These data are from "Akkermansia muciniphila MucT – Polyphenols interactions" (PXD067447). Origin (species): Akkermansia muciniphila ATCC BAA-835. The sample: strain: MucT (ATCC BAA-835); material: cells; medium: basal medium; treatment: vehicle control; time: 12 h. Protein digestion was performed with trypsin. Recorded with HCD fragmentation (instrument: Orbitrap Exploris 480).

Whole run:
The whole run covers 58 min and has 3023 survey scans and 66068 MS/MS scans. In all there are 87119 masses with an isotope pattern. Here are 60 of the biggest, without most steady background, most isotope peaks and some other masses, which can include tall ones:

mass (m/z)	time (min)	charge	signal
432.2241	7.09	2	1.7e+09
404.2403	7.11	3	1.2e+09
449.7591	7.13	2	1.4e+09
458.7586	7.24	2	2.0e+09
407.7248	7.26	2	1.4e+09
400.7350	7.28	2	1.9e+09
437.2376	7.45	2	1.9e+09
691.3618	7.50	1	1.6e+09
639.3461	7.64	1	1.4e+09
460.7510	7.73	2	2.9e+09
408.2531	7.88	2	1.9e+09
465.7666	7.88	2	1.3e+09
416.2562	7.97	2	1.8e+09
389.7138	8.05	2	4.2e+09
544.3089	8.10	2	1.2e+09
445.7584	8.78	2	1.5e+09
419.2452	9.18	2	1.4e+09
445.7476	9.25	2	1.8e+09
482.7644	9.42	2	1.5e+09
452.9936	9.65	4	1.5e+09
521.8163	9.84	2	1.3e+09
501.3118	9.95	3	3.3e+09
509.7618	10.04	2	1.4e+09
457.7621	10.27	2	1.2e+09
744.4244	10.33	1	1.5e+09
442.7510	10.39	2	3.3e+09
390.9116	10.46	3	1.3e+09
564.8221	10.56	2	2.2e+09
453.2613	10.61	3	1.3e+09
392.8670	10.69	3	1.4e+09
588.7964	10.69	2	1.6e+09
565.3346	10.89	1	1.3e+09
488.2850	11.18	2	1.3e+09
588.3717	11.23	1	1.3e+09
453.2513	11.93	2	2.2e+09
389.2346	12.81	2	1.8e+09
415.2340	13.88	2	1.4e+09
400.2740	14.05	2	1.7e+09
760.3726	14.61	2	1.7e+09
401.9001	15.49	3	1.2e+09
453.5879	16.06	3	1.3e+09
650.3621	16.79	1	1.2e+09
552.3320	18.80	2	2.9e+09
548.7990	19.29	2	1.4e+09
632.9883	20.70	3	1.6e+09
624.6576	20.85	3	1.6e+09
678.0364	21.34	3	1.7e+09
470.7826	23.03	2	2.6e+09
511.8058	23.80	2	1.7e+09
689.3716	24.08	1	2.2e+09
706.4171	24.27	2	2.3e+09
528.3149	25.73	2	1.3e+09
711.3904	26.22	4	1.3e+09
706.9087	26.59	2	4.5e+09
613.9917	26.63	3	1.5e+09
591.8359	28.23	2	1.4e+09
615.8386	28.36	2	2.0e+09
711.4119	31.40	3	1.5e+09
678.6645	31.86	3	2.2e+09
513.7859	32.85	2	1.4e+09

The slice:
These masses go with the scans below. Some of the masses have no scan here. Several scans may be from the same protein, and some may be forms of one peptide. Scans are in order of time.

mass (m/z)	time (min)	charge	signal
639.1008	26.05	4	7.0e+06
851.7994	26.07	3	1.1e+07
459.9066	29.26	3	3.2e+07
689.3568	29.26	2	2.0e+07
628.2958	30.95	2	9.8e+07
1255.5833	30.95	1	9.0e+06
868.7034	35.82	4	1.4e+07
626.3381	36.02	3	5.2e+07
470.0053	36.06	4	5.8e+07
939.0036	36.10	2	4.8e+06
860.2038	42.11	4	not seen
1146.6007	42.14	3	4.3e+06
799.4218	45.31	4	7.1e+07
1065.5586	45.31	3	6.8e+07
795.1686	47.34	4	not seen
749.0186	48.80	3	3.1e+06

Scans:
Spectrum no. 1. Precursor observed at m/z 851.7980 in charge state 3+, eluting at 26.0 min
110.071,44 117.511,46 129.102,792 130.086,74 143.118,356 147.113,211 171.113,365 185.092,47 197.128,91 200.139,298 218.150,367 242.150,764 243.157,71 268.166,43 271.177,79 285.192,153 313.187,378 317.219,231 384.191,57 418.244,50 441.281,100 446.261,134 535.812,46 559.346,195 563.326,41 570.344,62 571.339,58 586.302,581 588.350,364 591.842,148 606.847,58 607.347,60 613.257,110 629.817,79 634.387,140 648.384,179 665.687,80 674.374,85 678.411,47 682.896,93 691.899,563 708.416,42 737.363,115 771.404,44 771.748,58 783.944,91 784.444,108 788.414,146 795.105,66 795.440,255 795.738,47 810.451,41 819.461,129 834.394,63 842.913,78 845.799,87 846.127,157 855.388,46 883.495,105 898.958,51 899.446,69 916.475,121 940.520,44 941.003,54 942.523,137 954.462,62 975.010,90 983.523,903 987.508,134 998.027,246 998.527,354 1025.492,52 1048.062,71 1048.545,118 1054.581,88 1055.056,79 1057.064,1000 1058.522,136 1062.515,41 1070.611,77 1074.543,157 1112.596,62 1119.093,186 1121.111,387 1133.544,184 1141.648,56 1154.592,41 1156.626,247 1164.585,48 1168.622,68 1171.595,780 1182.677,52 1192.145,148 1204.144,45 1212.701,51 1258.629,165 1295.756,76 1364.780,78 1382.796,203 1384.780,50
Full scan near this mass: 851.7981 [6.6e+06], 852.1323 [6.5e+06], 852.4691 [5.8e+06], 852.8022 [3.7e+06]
Candidate: GLAAKFPVRGANLSPSAQNDLEVAK
Est. probability: 0.99
Lower-ranked matches: nothing close
From: Tetratricopeptide repeat protein (Amuc_0543, B2UP11)
Labelled peaks: 129.102 [y1-H2O] | 130.086 [y1-NH3] | 143.118 [a2] | 147.113 [y1] | 171.113 [b2] | 185.092 [int(SP)] | 197.128 [int(PV)] | 200.139 [y2-H2O] | 218.150 [y2] | 242.150 [b3] | 271.177 [int(AAK)] | 285.192 [a4] | 313.187 [b4] | 317.219 [y3] | 384.191 [int(PSAQ)] | 418.244 [int(AAKF)] | 441.281 [b5] | 446.261 [y4] | 559.346 [y5] | 570.344 [b6-H2O] | 586.302 [y11(2+)] | 588.350 [b6] | 591.842 [b12(2+)] | 613.257 [int(PSAQND)] | 629.817 [y12(2+)] | 648.384 [b13(2+)] | 674.374 [y6] | 682.896 [b14-H2O(2+)] | 691.899 [b14(2+)] | 783.944 [b16(2+)] | 784.444 [b16(2+) 13C] | 788.414 [y7] | 810.451 [b17-H2O(2+)] | 819.461 [b17(2+)] | 845.799 [parent-H2O(3+)] | 846.127 [parent-NH3(3+)] | 883.495 [b18(2+)] | 899.446 [y8-NH3] | 916.475 [y8] | 940.520 [b19(2+)] | 975.010 [y19-NH3(2+)] | 983.523 [y19(2+)] | 987.508 [y9] | 998.027 [b20(2+)] | 998.527 [b20(2+) 13C] | 1048.062 [y20-H2O(2+)] | 1048.545 [y20-NH3(2+)] | 1057.064 [y20(2+)] | 1074.543 [y10] | 1112.596 [y21-NH3(2+)] | 1119.093 [b22(2+)] | 1121.111 [y21(2+)] | 1156.626 [y22(2+)] | 1168.622 [b23(2+)] | 1171.595 [y11] | 1182.677 [b12] | 1192.145 [y23(2+)] | 1204.144 [b24(2+)] | 1258.629 [y12] | 1295.756 [b13] | 1364.780 [b14-H2O] | 1382.796 [b14]

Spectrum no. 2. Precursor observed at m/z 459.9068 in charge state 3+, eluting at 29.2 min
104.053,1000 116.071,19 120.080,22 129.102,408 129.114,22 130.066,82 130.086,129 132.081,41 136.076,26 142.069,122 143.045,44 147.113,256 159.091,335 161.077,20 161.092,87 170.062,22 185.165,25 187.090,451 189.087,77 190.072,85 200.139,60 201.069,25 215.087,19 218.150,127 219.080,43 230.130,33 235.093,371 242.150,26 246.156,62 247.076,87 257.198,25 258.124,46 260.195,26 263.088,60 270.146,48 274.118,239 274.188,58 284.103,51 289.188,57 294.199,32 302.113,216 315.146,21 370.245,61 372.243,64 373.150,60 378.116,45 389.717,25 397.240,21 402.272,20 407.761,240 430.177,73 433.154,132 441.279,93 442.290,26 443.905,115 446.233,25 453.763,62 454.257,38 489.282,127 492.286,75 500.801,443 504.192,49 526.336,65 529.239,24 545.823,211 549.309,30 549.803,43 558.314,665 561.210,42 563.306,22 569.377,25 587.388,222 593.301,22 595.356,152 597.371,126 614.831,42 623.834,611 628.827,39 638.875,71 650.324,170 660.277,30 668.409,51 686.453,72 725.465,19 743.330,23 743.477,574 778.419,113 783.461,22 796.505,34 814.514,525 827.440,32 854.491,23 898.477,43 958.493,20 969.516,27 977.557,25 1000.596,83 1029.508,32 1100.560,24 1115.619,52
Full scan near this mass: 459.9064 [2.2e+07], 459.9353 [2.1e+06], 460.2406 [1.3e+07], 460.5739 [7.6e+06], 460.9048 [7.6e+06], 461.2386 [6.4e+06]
Candidate: MMDWAGVKGLAAK
Est. probability: 0.99
Lower-ranked matches: nothing close
From: Tetratricopeptide repeat protein (Amuc_0543, B2UP11)
Labelled peaks: 104.053 [imm(M)] | 129.102 [y1-H2O] | 130.086 [y1-NH3] | 147.113 [y1] | 159.091 [imm(W)] | 200.139 [y2-H2O] | 218.150 [y2] | 219.080 [int(MD-CO)] | 230.130 [int(WA-CO)] | 235.093 [a2] | 242.150 [int(GLA)] | 247.076 [int(MD)] | 258.124 [int(WA)] | 263.088 [b2] | 274.118 [int(DW-CO)] | 289.188 [y3] | 294.199 [y6(2+)] | 302.113 [int(DW)] | 315.146 [int(WAG)] | 370.245 [int(KGLA)] | 372.243 [y8(2+)] | 373.150 [int(DWA)] | 378.116 [b3] | 402.272 [y4] | 407.761 [y9(2+)] | 433.154 [int(MDW)] | 492.286 [y10-NH3(2+)] | 500.801 [y10(2+)] | 504.192 [int(MDWA)] | 549.309 [y11-H2O(2+)] | 549.803 [y11-NH3(2+)] | 558.314 [y11(2+)] | 587.388 [y6] | 614.831 [y12-H2O(2+)] | 623.834 [y12(2+)] | 686.453 [y7] | 743.477 [y8] | 814.514 [y9] | 1000.596 [y10] | 1115.619 [y11]

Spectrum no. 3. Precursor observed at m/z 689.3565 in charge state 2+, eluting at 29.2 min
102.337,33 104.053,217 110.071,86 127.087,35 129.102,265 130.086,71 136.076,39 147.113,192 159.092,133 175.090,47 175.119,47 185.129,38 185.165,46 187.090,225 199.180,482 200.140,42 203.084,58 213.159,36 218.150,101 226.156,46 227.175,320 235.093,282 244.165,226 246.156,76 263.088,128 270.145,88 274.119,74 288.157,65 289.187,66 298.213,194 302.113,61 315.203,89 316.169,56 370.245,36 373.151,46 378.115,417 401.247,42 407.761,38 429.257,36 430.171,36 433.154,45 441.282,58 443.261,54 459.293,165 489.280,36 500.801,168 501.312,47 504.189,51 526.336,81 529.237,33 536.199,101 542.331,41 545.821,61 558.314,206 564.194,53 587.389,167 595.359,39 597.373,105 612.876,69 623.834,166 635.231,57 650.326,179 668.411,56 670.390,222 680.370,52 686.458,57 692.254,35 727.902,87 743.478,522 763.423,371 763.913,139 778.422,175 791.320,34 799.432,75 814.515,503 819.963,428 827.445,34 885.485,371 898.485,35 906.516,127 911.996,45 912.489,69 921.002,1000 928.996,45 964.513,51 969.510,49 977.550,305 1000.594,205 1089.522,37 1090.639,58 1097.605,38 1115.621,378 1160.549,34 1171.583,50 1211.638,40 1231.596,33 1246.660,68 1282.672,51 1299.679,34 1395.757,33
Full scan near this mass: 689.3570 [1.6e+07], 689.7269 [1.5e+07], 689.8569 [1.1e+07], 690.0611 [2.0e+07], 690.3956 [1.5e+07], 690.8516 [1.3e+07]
The same neutral mass as scan 2, at another charge and at about the same time. The peaks in common include that scan's y8, y9, y9(2+), y10, y10(2+), y11, y11(2+) and y12(2+).
Candidate: MMDWAGVKGLAAK
Est. probability: 0.99
Lower-ranked matches: nothing close
From: Tetratricopeptide repeat protein (Amuc_0543, B2UP11)
Labelled peaks: 104.053 [imm(M)] | 129.102 [y1-H2O] | 130.086 [y1-NH3] | 147.113 [y1] | 159.092 [imm(W)] | 200.140 [y2-H2O] | 218.150 [y2] | 235.093 [a2] | 263.088 [b2] | 289.187 [y3] | 370.245 [int(KGLA)] | 373.151 [int(DWA)] | 378.115 [b3] | 407.761 [y9(2+)] | 430.171 [int(DWAG)] | 433.154 [int(MDW)] | 459.293 [y5] | 500.801 [y10(2+)] | 504.189 [int(MDWA)] | 536.199 [a4] | 558.314 [y11(2+)] | 564.194 [b4] | 587.389 [y6] | 623.834 [y12(2+)] | 635.231 [b5] | 686.458 [y7] | 692.254 [b6] | 743.478 [y8] | 791.320 [b7] | 814.515 [y9] | 1000.594 [y10] | 1089.522 [b10] | 1097.605 [y11-H2O] | 1115.621 [y11] | 1160.549 [b11] | 1231.596 [b12] | 1246.660 [y12]
Probably mixed in: LLAMLADDRLGVEKVQAPK/3 at m/z 689.73, with 227.175 [b2] | 244.165 [y2] | 298.213 [b3] | 315.203 [y3] | 443.261 [y4] | 542.331 [y5]

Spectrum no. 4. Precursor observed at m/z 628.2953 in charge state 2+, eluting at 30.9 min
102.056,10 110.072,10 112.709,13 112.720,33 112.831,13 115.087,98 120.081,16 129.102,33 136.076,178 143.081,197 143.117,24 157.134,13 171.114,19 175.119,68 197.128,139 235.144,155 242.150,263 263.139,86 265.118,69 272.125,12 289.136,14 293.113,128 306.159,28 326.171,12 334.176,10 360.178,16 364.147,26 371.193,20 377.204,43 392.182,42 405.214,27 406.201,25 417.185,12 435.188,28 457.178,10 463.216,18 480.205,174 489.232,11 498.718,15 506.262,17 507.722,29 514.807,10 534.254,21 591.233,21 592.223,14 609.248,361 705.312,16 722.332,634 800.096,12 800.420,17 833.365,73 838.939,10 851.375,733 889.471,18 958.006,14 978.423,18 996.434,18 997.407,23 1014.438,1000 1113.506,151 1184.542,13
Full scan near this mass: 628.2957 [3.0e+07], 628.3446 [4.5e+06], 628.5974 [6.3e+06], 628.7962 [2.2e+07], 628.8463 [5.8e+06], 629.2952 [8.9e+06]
Candidate: AAVYELECAMR
Est. probability: 0.99
Lower-ranked matches: nothing close
From: Tetratricopeptide repeat protein (Amuc_0543, B2UP11)
Labelled peaks: 102.056 [imm(E)] | 115.087 [a2] | 136.076 [imm(Y)] | 143.081 [b2] | 143.117 [int(AV-CO)] | 171.114 [int(AV)] | 175.119 [y1] | 235.144 [int(VY-CO)] | 242.150 [b3] | 263.139 [int(VY)] | 265.118 [int(YE-CO)] | 289.136 [y2-NH3] | 293.113 [int(YE)] | 306.159 [y2] | 334.176 [int(AVY)] | 392.182 [int(VYE)] | 405.214 [b4] | 417.185 [y7-H2O(2+)] | 463.216 [int(AVYE)] | 480.205 [y4] | 498.718 [y8-H2O(2+)] | 506.262 [a5] | 507.722 [y8(2+)] | 534.254 [b5] | 591.233 [y5-H2O] | 592.223 [y5-NH3] | 609.248 [y5] | 705.312 [y6-NH3] | 722.332 [y6] | 833.365 [y7-H2O] | 851.375 [y7] | 996.434 [y8-H2O] | 997.407 [y8-NH3] | 1014.438 [y8] | 1113.506 [y9] | 1184.542 [y10]

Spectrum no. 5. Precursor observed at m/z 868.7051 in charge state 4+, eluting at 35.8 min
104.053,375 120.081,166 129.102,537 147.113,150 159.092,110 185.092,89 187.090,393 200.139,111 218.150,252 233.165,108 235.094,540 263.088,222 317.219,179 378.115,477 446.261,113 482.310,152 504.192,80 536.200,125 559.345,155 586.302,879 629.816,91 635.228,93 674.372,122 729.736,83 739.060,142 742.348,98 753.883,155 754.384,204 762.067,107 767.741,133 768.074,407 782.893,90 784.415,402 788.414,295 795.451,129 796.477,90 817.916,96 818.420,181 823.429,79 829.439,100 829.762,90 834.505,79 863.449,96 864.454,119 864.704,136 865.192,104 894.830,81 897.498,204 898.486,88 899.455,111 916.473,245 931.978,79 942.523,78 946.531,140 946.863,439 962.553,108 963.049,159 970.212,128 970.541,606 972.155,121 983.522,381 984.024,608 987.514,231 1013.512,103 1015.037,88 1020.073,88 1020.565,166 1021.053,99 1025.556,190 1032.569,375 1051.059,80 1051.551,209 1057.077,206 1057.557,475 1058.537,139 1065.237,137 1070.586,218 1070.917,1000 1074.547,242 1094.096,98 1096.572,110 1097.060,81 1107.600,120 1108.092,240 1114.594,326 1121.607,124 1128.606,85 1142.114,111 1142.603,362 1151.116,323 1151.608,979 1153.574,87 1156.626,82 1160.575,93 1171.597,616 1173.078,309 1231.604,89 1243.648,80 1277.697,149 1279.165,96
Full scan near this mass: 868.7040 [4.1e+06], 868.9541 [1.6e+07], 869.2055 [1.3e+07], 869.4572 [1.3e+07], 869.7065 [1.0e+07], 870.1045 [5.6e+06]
Against scan 1, the neutral mass is about 918.42 Da heavier. Shared peaks include that scan's y8, y9, y10, y11, y11(2+), y12(2+), y19(2+) and y22(2+). Shifted by that mass, divided by the ion's charge: scan 1's b3 to 1160.575 (b11 here), b4 to 1231.604 (b12 here), b12(2+) to 1051.059 (b20(2+) here), b13(2+) to 1107.600 (b21(2+) here), b14(2+) to 1151.116 (b22(2+) here).
Candidate: MMDWAGVKGLAAKFPVRGANLSPSAQNDLEVAK
Est. probability: 0.99
Lower-ranked matches: nothing close
From: Tetratricopeptide repeat protein (Amuc_0543, B2UP11)
Labelled peaks: 104.053 [imm(M)] | 120.081 [imm(F)] | 129.102 [y1-H2O] | 147.113 [y1] | 159.092 [imm(W)] | 200.139 [y2-H2O] | 218.150 [y2] | 235.094 [a2] | 263.088 [b2] | 317.219 [y3] | 378.115 [b3] | 446.261 [y4] | 504.192 [int(MDWA)] | 559.345 [y5] | 586.302 [y11(2+)] | 629.816 [y12(2+)] | 635.228 [b5] | 674.372 [y6] | 753.883 [b14(2+)] | 754.384 [b14(2+) 13C] | 767.741 [b22(3+)] | 788.414 [y7] | 864.454 [parent-NH3(4+)] | 864.704 [parent-NH3(4+) 13C] | 899.455 [y8-NH3] | 916.473 [y8] | 946.531 [y28(3+)] | 946.863 [y28(3+) 13C] | 970.212 [y29(3+)] | 983.522 [y19(2+)] | 984.024 [y19(2+) 13C] | 987.514 [y9] | 1051.059 [b20(2+)] | 1070.586 [y31(3+)] | 1074.547 [y10] | 1107.600 [b21(2+)] | 1108.092 [b21(2+) 13C] | 1142.114 [b22-H2O(2+)] | 1142.603 [b22-NH3(2+)] | 1151.116 [b22(2+)] | 1153.574 [y11-H2O] | 1156.626 [y22(2+)] | 1160.575 [b11] | 1171.597 [y11] | 1231.604 [b12]

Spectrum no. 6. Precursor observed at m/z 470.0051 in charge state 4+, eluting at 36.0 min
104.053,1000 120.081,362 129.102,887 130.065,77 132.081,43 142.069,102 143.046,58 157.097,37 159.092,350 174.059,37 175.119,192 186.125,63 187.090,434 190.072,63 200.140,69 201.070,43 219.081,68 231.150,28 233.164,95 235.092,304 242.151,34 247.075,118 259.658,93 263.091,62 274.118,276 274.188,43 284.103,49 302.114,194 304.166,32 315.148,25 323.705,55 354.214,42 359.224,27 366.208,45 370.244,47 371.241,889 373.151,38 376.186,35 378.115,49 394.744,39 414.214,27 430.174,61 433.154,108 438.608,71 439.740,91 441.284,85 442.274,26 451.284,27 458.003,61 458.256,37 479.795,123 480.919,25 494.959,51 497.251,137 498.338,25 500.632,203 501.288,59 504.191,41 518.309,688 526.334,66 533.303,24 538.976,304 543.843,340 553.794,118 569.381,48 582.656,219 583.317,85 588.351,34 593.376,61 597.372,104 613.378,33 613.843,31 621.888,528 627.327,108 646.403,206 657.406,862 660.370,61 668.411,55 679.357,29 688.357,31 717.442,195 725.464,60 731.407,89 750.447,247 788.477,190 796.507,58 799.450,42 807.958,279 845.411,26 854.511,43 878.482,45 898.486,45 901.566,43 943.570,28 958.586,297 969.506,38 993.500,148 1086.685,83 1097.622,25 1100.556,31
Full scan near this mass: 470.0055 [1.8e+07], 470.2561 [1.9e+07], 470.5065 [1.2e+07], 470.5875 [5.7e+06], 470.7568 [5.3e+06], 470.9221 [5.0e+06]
Relative to scan 2, the neutral mass is about 499.29 Da heavier. Shared peaks include that scan's b2 and b3. Shifted by that mass: that scan's y1 to 646.403 (y5 here), y2 to 717.442 (y6 here), y3 to 788.477 (y7 here), y4 to 901.566 (y8 here), y6 to 1086.685 (y10 here).
Candidate: MMDWAGVKGLAAKFPVR
Est. probability: 0.99
Lower-ranked matches: nothing close
From: Tetratricopeptide repeat protein (Amuc_0543, B2UP11)
Labelled peaks: 104.053 [imm(M)] | 120.081 [imm(F)] | 159.092 [imm(W)] | 175.119 [y1] | 186.125 [y3(2+)] | 200.140 [int(AK)] | 219.081 [int(MD-CO)] | 235.092 [a2] | 242.151 [int(GLA)] | 247.075 [int(MD)] | 259.658 [y4(2+)] | 263.091 [b2] | 274.118 [int(DW-CO)] | 274.188 [y2] | 302.114 [int(DW)] | 315.148 [int(WAG)] | 323.705 [y5(2+)] | 354.214 [y3-NH3] | 359.224 [y6(2+)] | 370.244 [int(KGLA)] | 371.241 [y3] | 373.151 [int(DWA)] | 378.115 [b3] | 394.744 [y7(2+)] | 414.214 [int(WAGV)] | 430.174 [int(DWAG)] | 433.154 [int(MDW)] | 438.608 [y13(3+)] | 451.284 [y8(2+)] | 479.795 [y9(2+)] | 500.632 [y14(3+)] | 504.191 [int(MDWA)] | 518.309 [y4] | 538.976 [y15(3+)] | 543.843 [y10(2+)] | 582.656 [y16(3+)] | 593.376 [y11(2+)] | 613.378 [y12-NH3(2+)] | 621.888 [y12(2+)] | 646.403 [y5] | 657.406 [y13(2+)] | 717.442 [y6] | 750.447 [y14(2+)] | 788.477 [y7] | 799.450 [y15-NH3(2+)] | 807.958 [y15(2+)] | 901.566 [y8] | 958.586 [y9] | 1086.685 [y10]
Probably mixed in: GVFLDFADEIKR/3 at m/z 470.59, with 157.097 [b2] | 304.166 [b3] | 660.370 [y5] | 731.407 [y6] | 993.500 [y8]

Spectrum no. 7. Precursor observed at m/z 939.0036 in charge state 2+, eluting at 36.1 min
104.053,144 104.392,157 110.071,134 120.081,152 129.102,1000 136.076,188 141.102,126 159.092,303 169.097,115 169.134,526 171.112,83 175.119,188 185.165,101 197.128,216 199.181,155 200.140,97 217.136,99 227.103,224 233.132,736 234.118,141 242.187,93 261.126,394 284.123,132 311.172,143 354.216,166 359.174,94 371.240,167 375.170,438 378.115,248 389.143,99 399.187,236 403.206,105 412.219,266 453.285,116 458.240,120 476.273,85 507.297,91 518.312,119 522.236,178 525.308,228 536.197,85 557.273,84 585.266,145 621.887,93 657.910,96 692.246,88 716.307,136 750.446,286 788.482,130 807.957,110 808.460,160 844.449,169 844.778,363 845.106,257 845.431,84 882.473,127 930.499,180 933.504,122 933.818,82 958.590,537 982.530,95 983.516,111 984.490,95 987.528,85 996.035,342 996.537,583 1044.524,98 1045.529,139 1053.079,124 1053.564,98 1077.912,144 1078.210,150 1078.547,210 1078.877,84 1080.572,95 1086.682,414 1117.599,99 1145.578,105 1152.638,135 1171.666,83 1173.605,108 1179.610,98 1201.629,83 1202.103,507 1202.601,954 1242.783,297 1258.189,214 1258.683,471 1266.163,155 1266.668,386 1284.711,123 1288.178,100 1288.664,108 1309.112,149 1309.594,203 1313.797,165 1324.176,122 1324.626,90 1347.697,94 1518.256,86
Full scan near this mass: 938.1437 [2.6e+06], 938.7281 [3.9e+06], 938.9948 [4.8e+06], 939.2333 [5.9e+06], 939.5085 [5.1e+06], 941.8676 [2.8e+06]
The same neutral mass as scan 6, at another charge and at about the same time. Shared peaks include that scan's y3, y4, y7, y9, y10, y12(2+), y14(2+) and y15(2+).
Candidate: MMDWAGVKGLAAKFPVR
Est. probability: 0.99
Lower-ranked matches: nothing close
From: Tetratricopeptide repeat protein (Amuc_0543, B2UP11)
Labelled peaks: 104.053 [imm(M)] | 120.081 [imm(F)] | 159.092 [imm(W)] | 175.119 [y1] | 354.216 [y3-NH3] | 371.240 [y3] | 378.115 [b3] | 518.312 [y4] | 621.887 [y12(2+)] | 692.246 [b6] | 750.446 [y14(2+)] | 788.482 [y7] | 807.957 [y15(2+)] | 808.460 [y15(2+) 13C] | 930.499 [parent-NH3(2+)] | 958.590 [y9] | 1086.682 [y10] | 1242.783 [y12] | 1313.797 [y13]

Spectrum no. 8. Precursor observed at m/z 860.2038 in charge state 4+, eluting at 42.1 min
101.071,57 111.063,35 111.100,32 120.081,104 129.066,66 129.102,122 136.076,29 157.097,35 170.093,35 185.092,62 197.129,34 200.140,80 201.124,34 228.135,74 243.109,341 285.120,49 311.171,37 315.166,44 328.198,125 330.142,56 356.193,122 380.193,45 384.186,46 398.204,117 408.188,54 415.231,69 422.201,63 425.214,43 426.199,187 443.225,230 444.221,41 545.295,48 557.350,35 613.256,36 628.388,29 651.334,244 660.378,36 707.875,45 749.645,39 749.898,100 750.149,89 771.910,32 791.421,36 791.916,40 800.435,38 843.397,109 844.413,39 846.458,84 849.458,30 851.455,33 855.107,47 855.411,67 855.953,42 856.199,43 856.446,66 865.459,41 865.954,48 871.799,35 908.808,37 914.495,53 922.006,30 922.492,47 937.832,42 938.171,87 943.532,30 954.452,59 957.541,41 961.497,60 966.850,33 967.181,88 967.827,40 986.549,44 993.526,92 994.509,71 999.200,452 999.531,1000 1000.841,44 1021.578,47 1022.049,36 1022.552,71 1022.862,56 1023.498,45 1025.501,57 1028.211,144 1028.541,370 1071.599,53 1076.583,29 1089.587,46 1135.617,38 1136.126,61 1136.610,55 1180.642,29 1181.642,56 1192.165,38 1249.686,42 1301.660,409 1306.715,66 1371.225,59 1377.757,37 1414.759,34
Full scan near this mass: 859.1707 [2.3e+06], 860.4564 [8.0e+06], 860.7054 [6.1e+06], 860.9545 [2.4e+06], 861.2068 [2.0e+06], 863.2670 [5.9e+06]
Candidate: GANLSPSAQNDLEVAKIMALIPDKDWNGVKSR
Est. probability: 0.99
Lower-ranked matches: nothing close
From: Tetratricopeptide repeat protein (Amuc_0543, B2UP11)
Labelled peaks: 101.071 [a2] | 129.066 [b2] | 243.109 [b3] | 315.166 [int(NLS)] | 328.198 [a4] | 356.193 [b4] | 384.186 [int(PSAQ)] | 415.231 [a5] | 425.214 [b5-H2O] | 426.199 [b5-NH3] | 443.225 [b5] | 545.295 [y9(2+)] | 613.256 [int(PSAQND)] | 651.334 [y11(2+)] | 660.378 [y6] | 707.875 [y12(2+)] | 791.421 [y14-NH3(2+)] | 791.916 [y14-NH3(2+) 13C] | 846.458 [y7] | 855.953 [parent-NH3(4+)] | 856.199 [parent-NH3(4+) 13C] | 856.446 [y15-H2O(2+)] | 865.459 [y15(2+)] | 865.954 [y15(2+) 13C] | 922.006 [y16(2+)] | 937.832 [y25(3+)] | 938.171 [y25(3+) 13C] | 961.497 [y8] | 966.850 [y26(3+)] | 967.181 [y26(3+) 13C] | 999.200 [y27(3+)] | 999.531 [y27(3+) 13C] | 1021.578 [y18(2+)] | 1028.211 [y28(3+)] | 1028.541 [y28(3+) 13C] | 1089.587 [y9] | 1135.617 [y20(2+)] | 1136.126 [y20(2+) 13C] | 1192.165 [y21(2+)] | 1249.686 [y22(2+)] | 1301.660 [y11] | 1306.715 [y23(2+)] | 1414.759 [y12]

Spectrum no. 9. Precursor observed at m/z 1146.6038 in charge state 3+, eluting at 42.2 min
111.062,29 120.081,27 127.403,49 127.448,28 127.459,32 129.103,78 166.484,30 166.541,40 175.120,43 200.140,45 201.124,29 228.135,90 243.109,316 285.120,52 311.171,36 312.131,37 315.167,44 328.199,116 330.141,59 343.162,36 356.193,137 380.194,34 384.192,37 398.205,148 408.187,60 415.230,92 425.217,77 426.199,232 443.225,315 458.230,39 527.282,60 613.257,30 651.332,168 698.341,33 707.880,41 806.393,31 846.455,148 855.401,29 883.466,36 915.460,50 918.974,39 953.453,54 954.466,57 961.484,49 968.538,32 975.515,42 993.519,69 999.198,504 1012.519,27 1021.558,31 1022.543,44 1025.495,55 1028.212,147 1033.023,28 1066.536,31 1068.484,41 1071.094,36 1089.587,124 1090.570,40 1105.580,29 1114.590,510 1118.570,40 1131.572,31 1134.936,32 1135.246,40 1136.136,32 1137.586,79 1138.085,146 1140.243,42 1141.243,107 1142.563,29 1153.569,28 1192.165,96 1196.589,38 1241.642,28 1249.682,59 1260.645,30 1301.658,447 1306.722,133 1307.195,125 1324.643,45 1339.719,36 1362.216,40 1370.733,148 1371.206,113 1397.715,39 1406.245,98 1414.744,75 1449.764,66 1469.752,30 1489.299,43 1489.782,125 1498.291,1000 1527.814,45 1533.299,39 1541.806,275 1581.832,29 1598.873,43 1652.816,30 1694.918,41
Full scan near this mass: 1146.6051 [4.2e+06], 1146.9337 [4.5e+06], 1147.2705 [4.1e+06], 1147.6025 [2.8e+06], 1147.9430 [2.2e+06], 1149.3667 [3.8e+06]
Same neutral mass as scan 8, at another charge and at about the same time. Shared peaks include that scan's y11, y11(2+), y12, y12(2+), y18(2+), y21(2+), y22(2+) and y23(2+).
Candidate: GANLSPSAQNDLEVAKIMALIPDKDWNGVKSR
Est. probability: 0.99
Lower-ranked matches: nothing close
From: Tetratricopeptide repeat protein (Amuc_0543, B2UP11)
Labelled peaks: 175.120 [y1] | 200.140 [int(AK)] | 201.124 [int(LS)] | 228.135 [int(NL)] | 243.109 [b3] | 315.167 [int(NLS)] | 328.199 [a4] | 343.162 [int(NDL)] | 356.193 [b4] | 415.230 [a5] | 425.217 [b5-H2O] | 426.199 [b5-NH3] | 443.225 [b5] | 613.257 [int(PSAQND)] | 651.332 [y11(2+)] | 698.341 [b8] | 707.880 [y12(2+)] | 846.455 [y7] | 961.484 [y8] | 1012.519 [b20(2+)] | 1021.558 [y18(2+)] | 1071.094 [y19(2+)] | 1089.587 [y9] | 1192.165 [y21(2+)] | 1249.682 [y22(2+)] | 1301.658 [y11] | 1306.722 [y23(2+)] | 1362.216 [y24-NH3(2+)] | 1370.733 [y24(2+)] | 1397.715 [y12-NH3] | 1406.245 [y25(2+)] | 1414.744 [y12] | 1449.764 [y26(2+)] | 1489.299 [y27-H2O(2+)] | 1489.782 [y27-NH3(2+)] | 1498.291 [y27(2+)] | 1527.814 [y13] | 1533.299 [y28-NH3(2+)] | 1541.806 [y28(2+)] | 1581.832 [y14-NH3] | 1598.873 [y14]

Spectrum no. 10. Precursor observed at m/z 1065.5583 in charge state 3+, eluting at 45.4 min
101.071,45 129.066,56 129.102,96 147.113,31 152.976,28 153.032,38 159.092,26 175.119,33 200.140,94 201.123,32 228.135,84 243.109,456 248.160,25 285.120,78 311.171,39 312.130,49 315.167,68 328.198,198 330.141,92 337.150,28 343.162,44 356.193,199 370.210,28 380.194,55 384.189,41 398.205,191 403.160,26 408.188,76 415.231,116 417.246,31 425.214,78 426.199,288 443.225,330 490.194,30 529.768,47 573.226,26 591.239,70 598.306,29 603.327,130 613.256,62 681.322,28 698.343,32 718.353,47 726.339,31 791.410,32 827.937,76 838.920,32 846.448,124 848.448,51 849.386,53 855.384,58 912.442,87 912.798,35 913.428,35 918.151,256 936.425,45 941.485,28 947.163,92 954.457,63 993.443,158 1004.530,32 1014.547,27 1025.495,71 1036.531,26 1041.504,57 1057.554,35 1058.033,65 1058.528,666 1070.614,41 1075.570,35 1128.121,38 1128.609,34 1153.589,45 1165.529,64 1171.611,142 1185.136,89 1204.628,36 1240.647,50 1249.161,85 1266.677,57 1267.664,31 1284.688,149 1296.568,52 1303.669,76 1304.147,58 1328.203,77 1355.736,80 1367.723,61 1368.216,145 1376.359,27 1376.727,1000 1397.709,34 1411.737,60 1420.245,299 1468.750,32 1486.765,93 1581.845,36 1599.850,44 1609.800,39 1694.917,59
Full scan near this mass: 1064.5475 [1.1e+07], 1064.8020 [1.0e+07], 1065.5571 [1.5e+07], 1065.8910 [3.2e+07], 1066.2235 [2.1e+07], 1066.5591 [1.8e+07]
Relative to scan 8, the neutral mass is about 243.13 Da lighter. The peaks in common include that scan's b2, b3, b4 and b5. Moved by the same mass: that scan's y6 to 417.246 (y4 here), y7 to 603.327 (y5 here), y8 to 718.353 (y6 here), y9 to 846.448 (y7 here), y11 to 1058.528 (y9 here).
Candidate: GANLSPSAQNDLEVAKIMALIPDKDWNGVK
Est. probability: 0.99
Lower-ranked matches: nothing close
From: Tetratricopeptide repeat protein (Amuc_0543, B2UP11)
Labelled peaks: 101.071 [a2] | 129.066 [b2] | 129.102 [y1-H2O] | 147.113 [y1] | 159.092 [imm(W)] | 200.140 [int(AK)] | 201.123 [int(LS)] | 228.135 [int(NL)] | 243.109 [b3] | 315.167 [int(NLS)] | 328.198 [a4] | 343.162 [int(NDL)] | 356.193 [b4] | 384.189 [int(PSAQ)] | 415.231 [a5] | 417.246 [y4] | 425.214 [b5-H2O] | 426.199 [b5-NH3] | 443.225 [b5] | 529.768 [y9(2+)] | 603.327 [y5] | 613.256 [int(PSAQND)] | 681.322 [b8-NH3] | 698.343 [b8] | 718.353 [y6] | 846.448 [y7] | 1041.504 [y9-NH3] | 1058.528 [y9] | 1128.121 [y20(2+)] | 1153.589 [y10-H2O] | 1171.611 [y10] | 1185.136 [y21(2+)] | 1240.647 [y22-NH3(2+)] | 1249.161 [y22(2+)] | 1266.677 [y11-H2O] | 1267.664 [y11-NH3] | 1284.688 [y11] | 1328.203 [y24(2+)] | 1355.736 [y12] | 1367.723 [y25-H2O(2+)] | 1368.216 [y25-NH3(2+)] | 1376.727 [y25(2+)] | 1411.737 [y26-NH3(2+)] | 1420.245 [y26(2+)] | 1468.750 [y13-H2O] | 1486.765 [y13] | 1581.845 [y14-H2O] | 1599.850 [y14]
Probably mixed in: STWDTPGPDLESLNLSSVMTAGSGNDMSAVR/3 at m/z 1065.82, with 175.119 [y1] | 490.194 [b4] | 591.239 [b5] | 849.386 [y8] | 936.425 [y9] | 993.443 [y10] | 1165.529 [y12] | 1296.568 [y13]

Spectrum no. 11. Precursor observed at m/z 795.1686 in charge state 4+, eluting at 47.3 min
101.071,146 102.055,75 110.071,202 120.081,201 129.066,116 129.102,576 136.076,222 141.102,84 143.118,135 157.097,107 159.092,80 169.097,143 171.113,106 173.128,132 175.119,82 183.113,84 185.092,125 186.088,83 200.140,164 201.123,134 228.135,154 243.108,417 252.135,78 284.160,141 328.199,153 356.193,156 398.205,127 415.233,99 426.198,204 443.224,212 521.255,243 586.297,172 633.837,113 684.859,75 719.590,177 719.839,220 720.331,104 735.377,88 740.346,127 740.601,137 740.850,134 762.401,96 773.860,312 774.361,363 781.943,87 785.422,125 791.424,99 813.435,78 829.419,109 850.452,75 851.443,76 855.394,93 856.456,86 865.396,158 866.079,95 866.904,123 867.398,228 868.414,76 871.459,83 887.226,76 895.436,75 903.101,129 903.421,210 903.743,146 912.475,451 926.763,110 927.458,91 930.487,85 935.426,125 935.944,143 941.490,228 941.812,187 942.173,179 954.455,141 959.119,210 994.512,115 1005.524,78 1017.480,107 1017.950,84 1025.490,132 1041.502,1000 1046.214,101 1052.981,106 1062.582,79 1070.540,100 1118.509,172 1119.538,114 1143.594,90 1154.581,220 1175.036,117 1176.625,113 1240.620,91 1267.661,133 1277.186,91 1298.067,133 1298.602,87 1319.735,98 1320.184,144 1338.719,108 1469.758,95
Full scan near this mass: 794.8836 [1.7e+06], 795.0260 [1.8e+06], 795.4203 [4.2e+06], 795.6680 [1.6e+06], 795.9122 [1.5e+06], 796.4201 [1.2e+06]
Candidate: GANLSPSAQNDLEVAKIMALIPDKDWN(-nh3)GVK
Est. probability: 0.35
Lower-ranked matches: nothing close
From: Tetratricopeptide repeat protein (Amuc_0543, B2UP11), if the peptide is right
Labelled peaks: 101.071 [a2] | 102.055 [imm(E)] | 129.066 [b2] | 129.102 [y1-H2O] | 159.092 [imm(W)] | 243.108 [b3] | 328.199 [a4] | 356.193 [b4] | 415.233 [a5] | 426.198 [b5-NH3] | 443.224 [b5] | 521.255 [y9(2+)] | 586.297 [y5] | 735.377 [y13(2+)] | 829.419 [y7] | 912.475 [y25(3+)] | 941.490 [y26(3+)] | 1005.524 [y18(2+)] | 1041.502 [y9] | 1154.581 [y10] | 1176.625 [y21(2+)] | 1267.661 [y11] | 1338.719 [y12] | 1469.758 [y13]

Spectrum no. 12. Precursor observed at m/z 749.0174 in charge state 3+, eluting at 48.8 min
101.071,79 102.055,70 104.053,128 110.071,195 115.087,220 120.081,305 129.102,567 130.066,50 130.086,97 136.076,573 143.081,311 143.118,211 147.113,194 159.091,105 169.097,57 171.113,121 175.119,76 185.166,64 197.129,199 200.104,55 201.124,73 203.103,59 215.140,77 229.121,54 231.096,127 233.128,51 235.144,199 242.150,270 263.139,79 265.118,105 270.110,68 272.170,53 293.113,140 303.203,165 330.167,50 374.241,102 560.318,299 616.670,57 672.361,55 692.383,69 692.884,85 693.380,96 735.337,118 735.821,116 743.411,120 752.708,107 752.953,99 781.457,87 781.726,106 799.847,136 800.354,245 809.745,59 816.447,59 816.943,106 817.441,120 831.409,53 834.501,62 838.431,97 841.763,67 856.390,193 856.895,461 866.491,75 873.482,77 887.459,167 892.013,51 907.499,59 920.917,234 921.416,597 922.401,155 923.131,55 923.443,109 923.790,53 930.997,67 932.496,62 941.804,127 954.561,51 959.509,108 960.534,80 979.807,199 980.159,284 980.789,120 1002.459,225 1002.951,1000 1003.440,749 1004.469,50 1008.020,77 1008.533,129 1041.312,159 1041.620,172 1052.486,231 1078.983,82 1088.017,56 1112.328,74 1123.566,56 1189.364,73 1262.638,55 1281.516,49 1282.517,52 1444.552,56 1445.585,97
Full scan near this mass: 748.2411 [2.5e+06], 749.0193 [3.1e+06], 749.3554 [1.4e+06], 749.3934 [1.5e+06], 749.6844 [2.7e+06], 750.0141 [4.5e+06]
Relative to scan 4, the neutral mass is about 989.45 Da heavier. Recurring here: that scan's b2 and b3. Moved by the same mass, divided by the ion's charge: that scan's y8(2+) to 1002.459 (y16(2+) here).
Candidate: AAVYELEC(pam)AMRMMDWAGVK
Est. probability: 0.65
Lower-ranked matches: nothing close
From: Tetratricopeptide repeat protein (Amuc_0543, B2UP11), if the peptide is right
Labelled peaks: 102.055 [imm(E)] | 104.053 [imm(M)] | 115.087 [a2] | 129.102 [y1-H2O] | 130.086 [y1-NH3] | 136.076 [imm(Y)] | 143.081 [b2] | 147.113 [y1] | 159.091 [imm(W)] | 242.150 [b3] | 303.203 [y3] | 374.241 [y4] | 560.318 [y5] | 735.337 [y12(2+)] | 799.847 [y13(2+)] | 800.354 [y13(2+) 13C] | 856.390 [y14(2+)] | 920.917 [y15(2+)] | 1002.459 [y16(2+)] | 1003.440 [b9-H2O] | 1078.983 [y18-NH3(2+)]

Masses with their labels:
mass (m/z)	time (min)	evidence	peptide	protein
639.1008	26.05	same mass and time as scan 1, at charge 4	GLAAKFPVRGANLSPSAQNDLEVAK	Tetratricopeptide repeat protein (B2UP11)
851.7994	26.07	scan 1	GLAAKFPVRGANLSPSAQNDLEVAK	Tetratricopeptide repeat protein (B2UP11)
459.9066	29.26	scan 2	MMDWAGVKGLAAK	Tetratricopeptide repeat protein (B2UP11)
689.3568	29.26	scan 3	MMDWAGVKGLAAK	Tetratricopeptide repeat protein (B2UP11)
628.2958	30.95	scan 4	AAVYELECAMR	Tetratricopeptide repeat protein (B2UP11)
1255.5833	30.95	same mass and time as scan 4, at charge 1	AAVYELECAMR	Tetratricopeptide repeat protein (B2UP11)
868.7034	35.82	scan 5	MMDWAGVKGLAAKFPVRGANLSPSAQNDLEVAK	Tetratricopeptide repeat protein (B2UP11)
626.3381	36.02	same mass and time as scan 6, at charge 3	MMDWAGVKGLAAKFPVR	Tetratricopeptide repeat protein (B2UP11)
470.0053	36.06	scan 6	MMDWAGVKGLAAKFPVR	Tetratricopeptide repeat protein (B2UP11)
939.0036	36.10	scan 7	MMDWAGVKGLAAKFPVR	Tetratricopeptide repeat protein (B2UP11)
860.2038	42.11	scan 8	GANLSPSAQNDLEVAKIMALIPDKDWNGVKSR	Tetratricopeptide repeat protein (B2UP11)
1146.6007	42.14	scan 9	GANLSPSAQNDLEVAKIMALIPDKDWNGVKSR	Tetratricopeptide repeat protein (B2UP11)
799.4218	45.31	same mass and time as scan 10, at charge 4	GANLSPSAQNDLEVAKIMALIPDKDWNGVK	Tetratricopeptide repeat protein (B2UP11)
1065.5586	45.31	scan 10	GANLSPSAQNDLEVAKIMALIPDKDWNGVK	Tetratricopeptide repeat protein (B2UP11)
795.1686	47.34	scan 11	GANLSPSAQNDLEVAKIMALIPDKDWN(-nh3)GVK (only a guess)	Tetratricopeptide repeat protein (B2UP11), if the peptide is right
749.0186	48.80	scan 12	AAVYELEC(pam)AMRMMDWAGVK (uncertain)	Tetratricopeptide repeat protein (B2UP11), if the peptide is right

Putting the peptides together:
- Scans 1, 2, 3, 4, 5, 6, 7, 8, 9 and 10: 7 peptides of Tetratricopeptide repeat protein (Amuc_0543, B2UP11). These scans cover residues 120-179 of its 340 residues. Scans 11 and 12 may belong here too.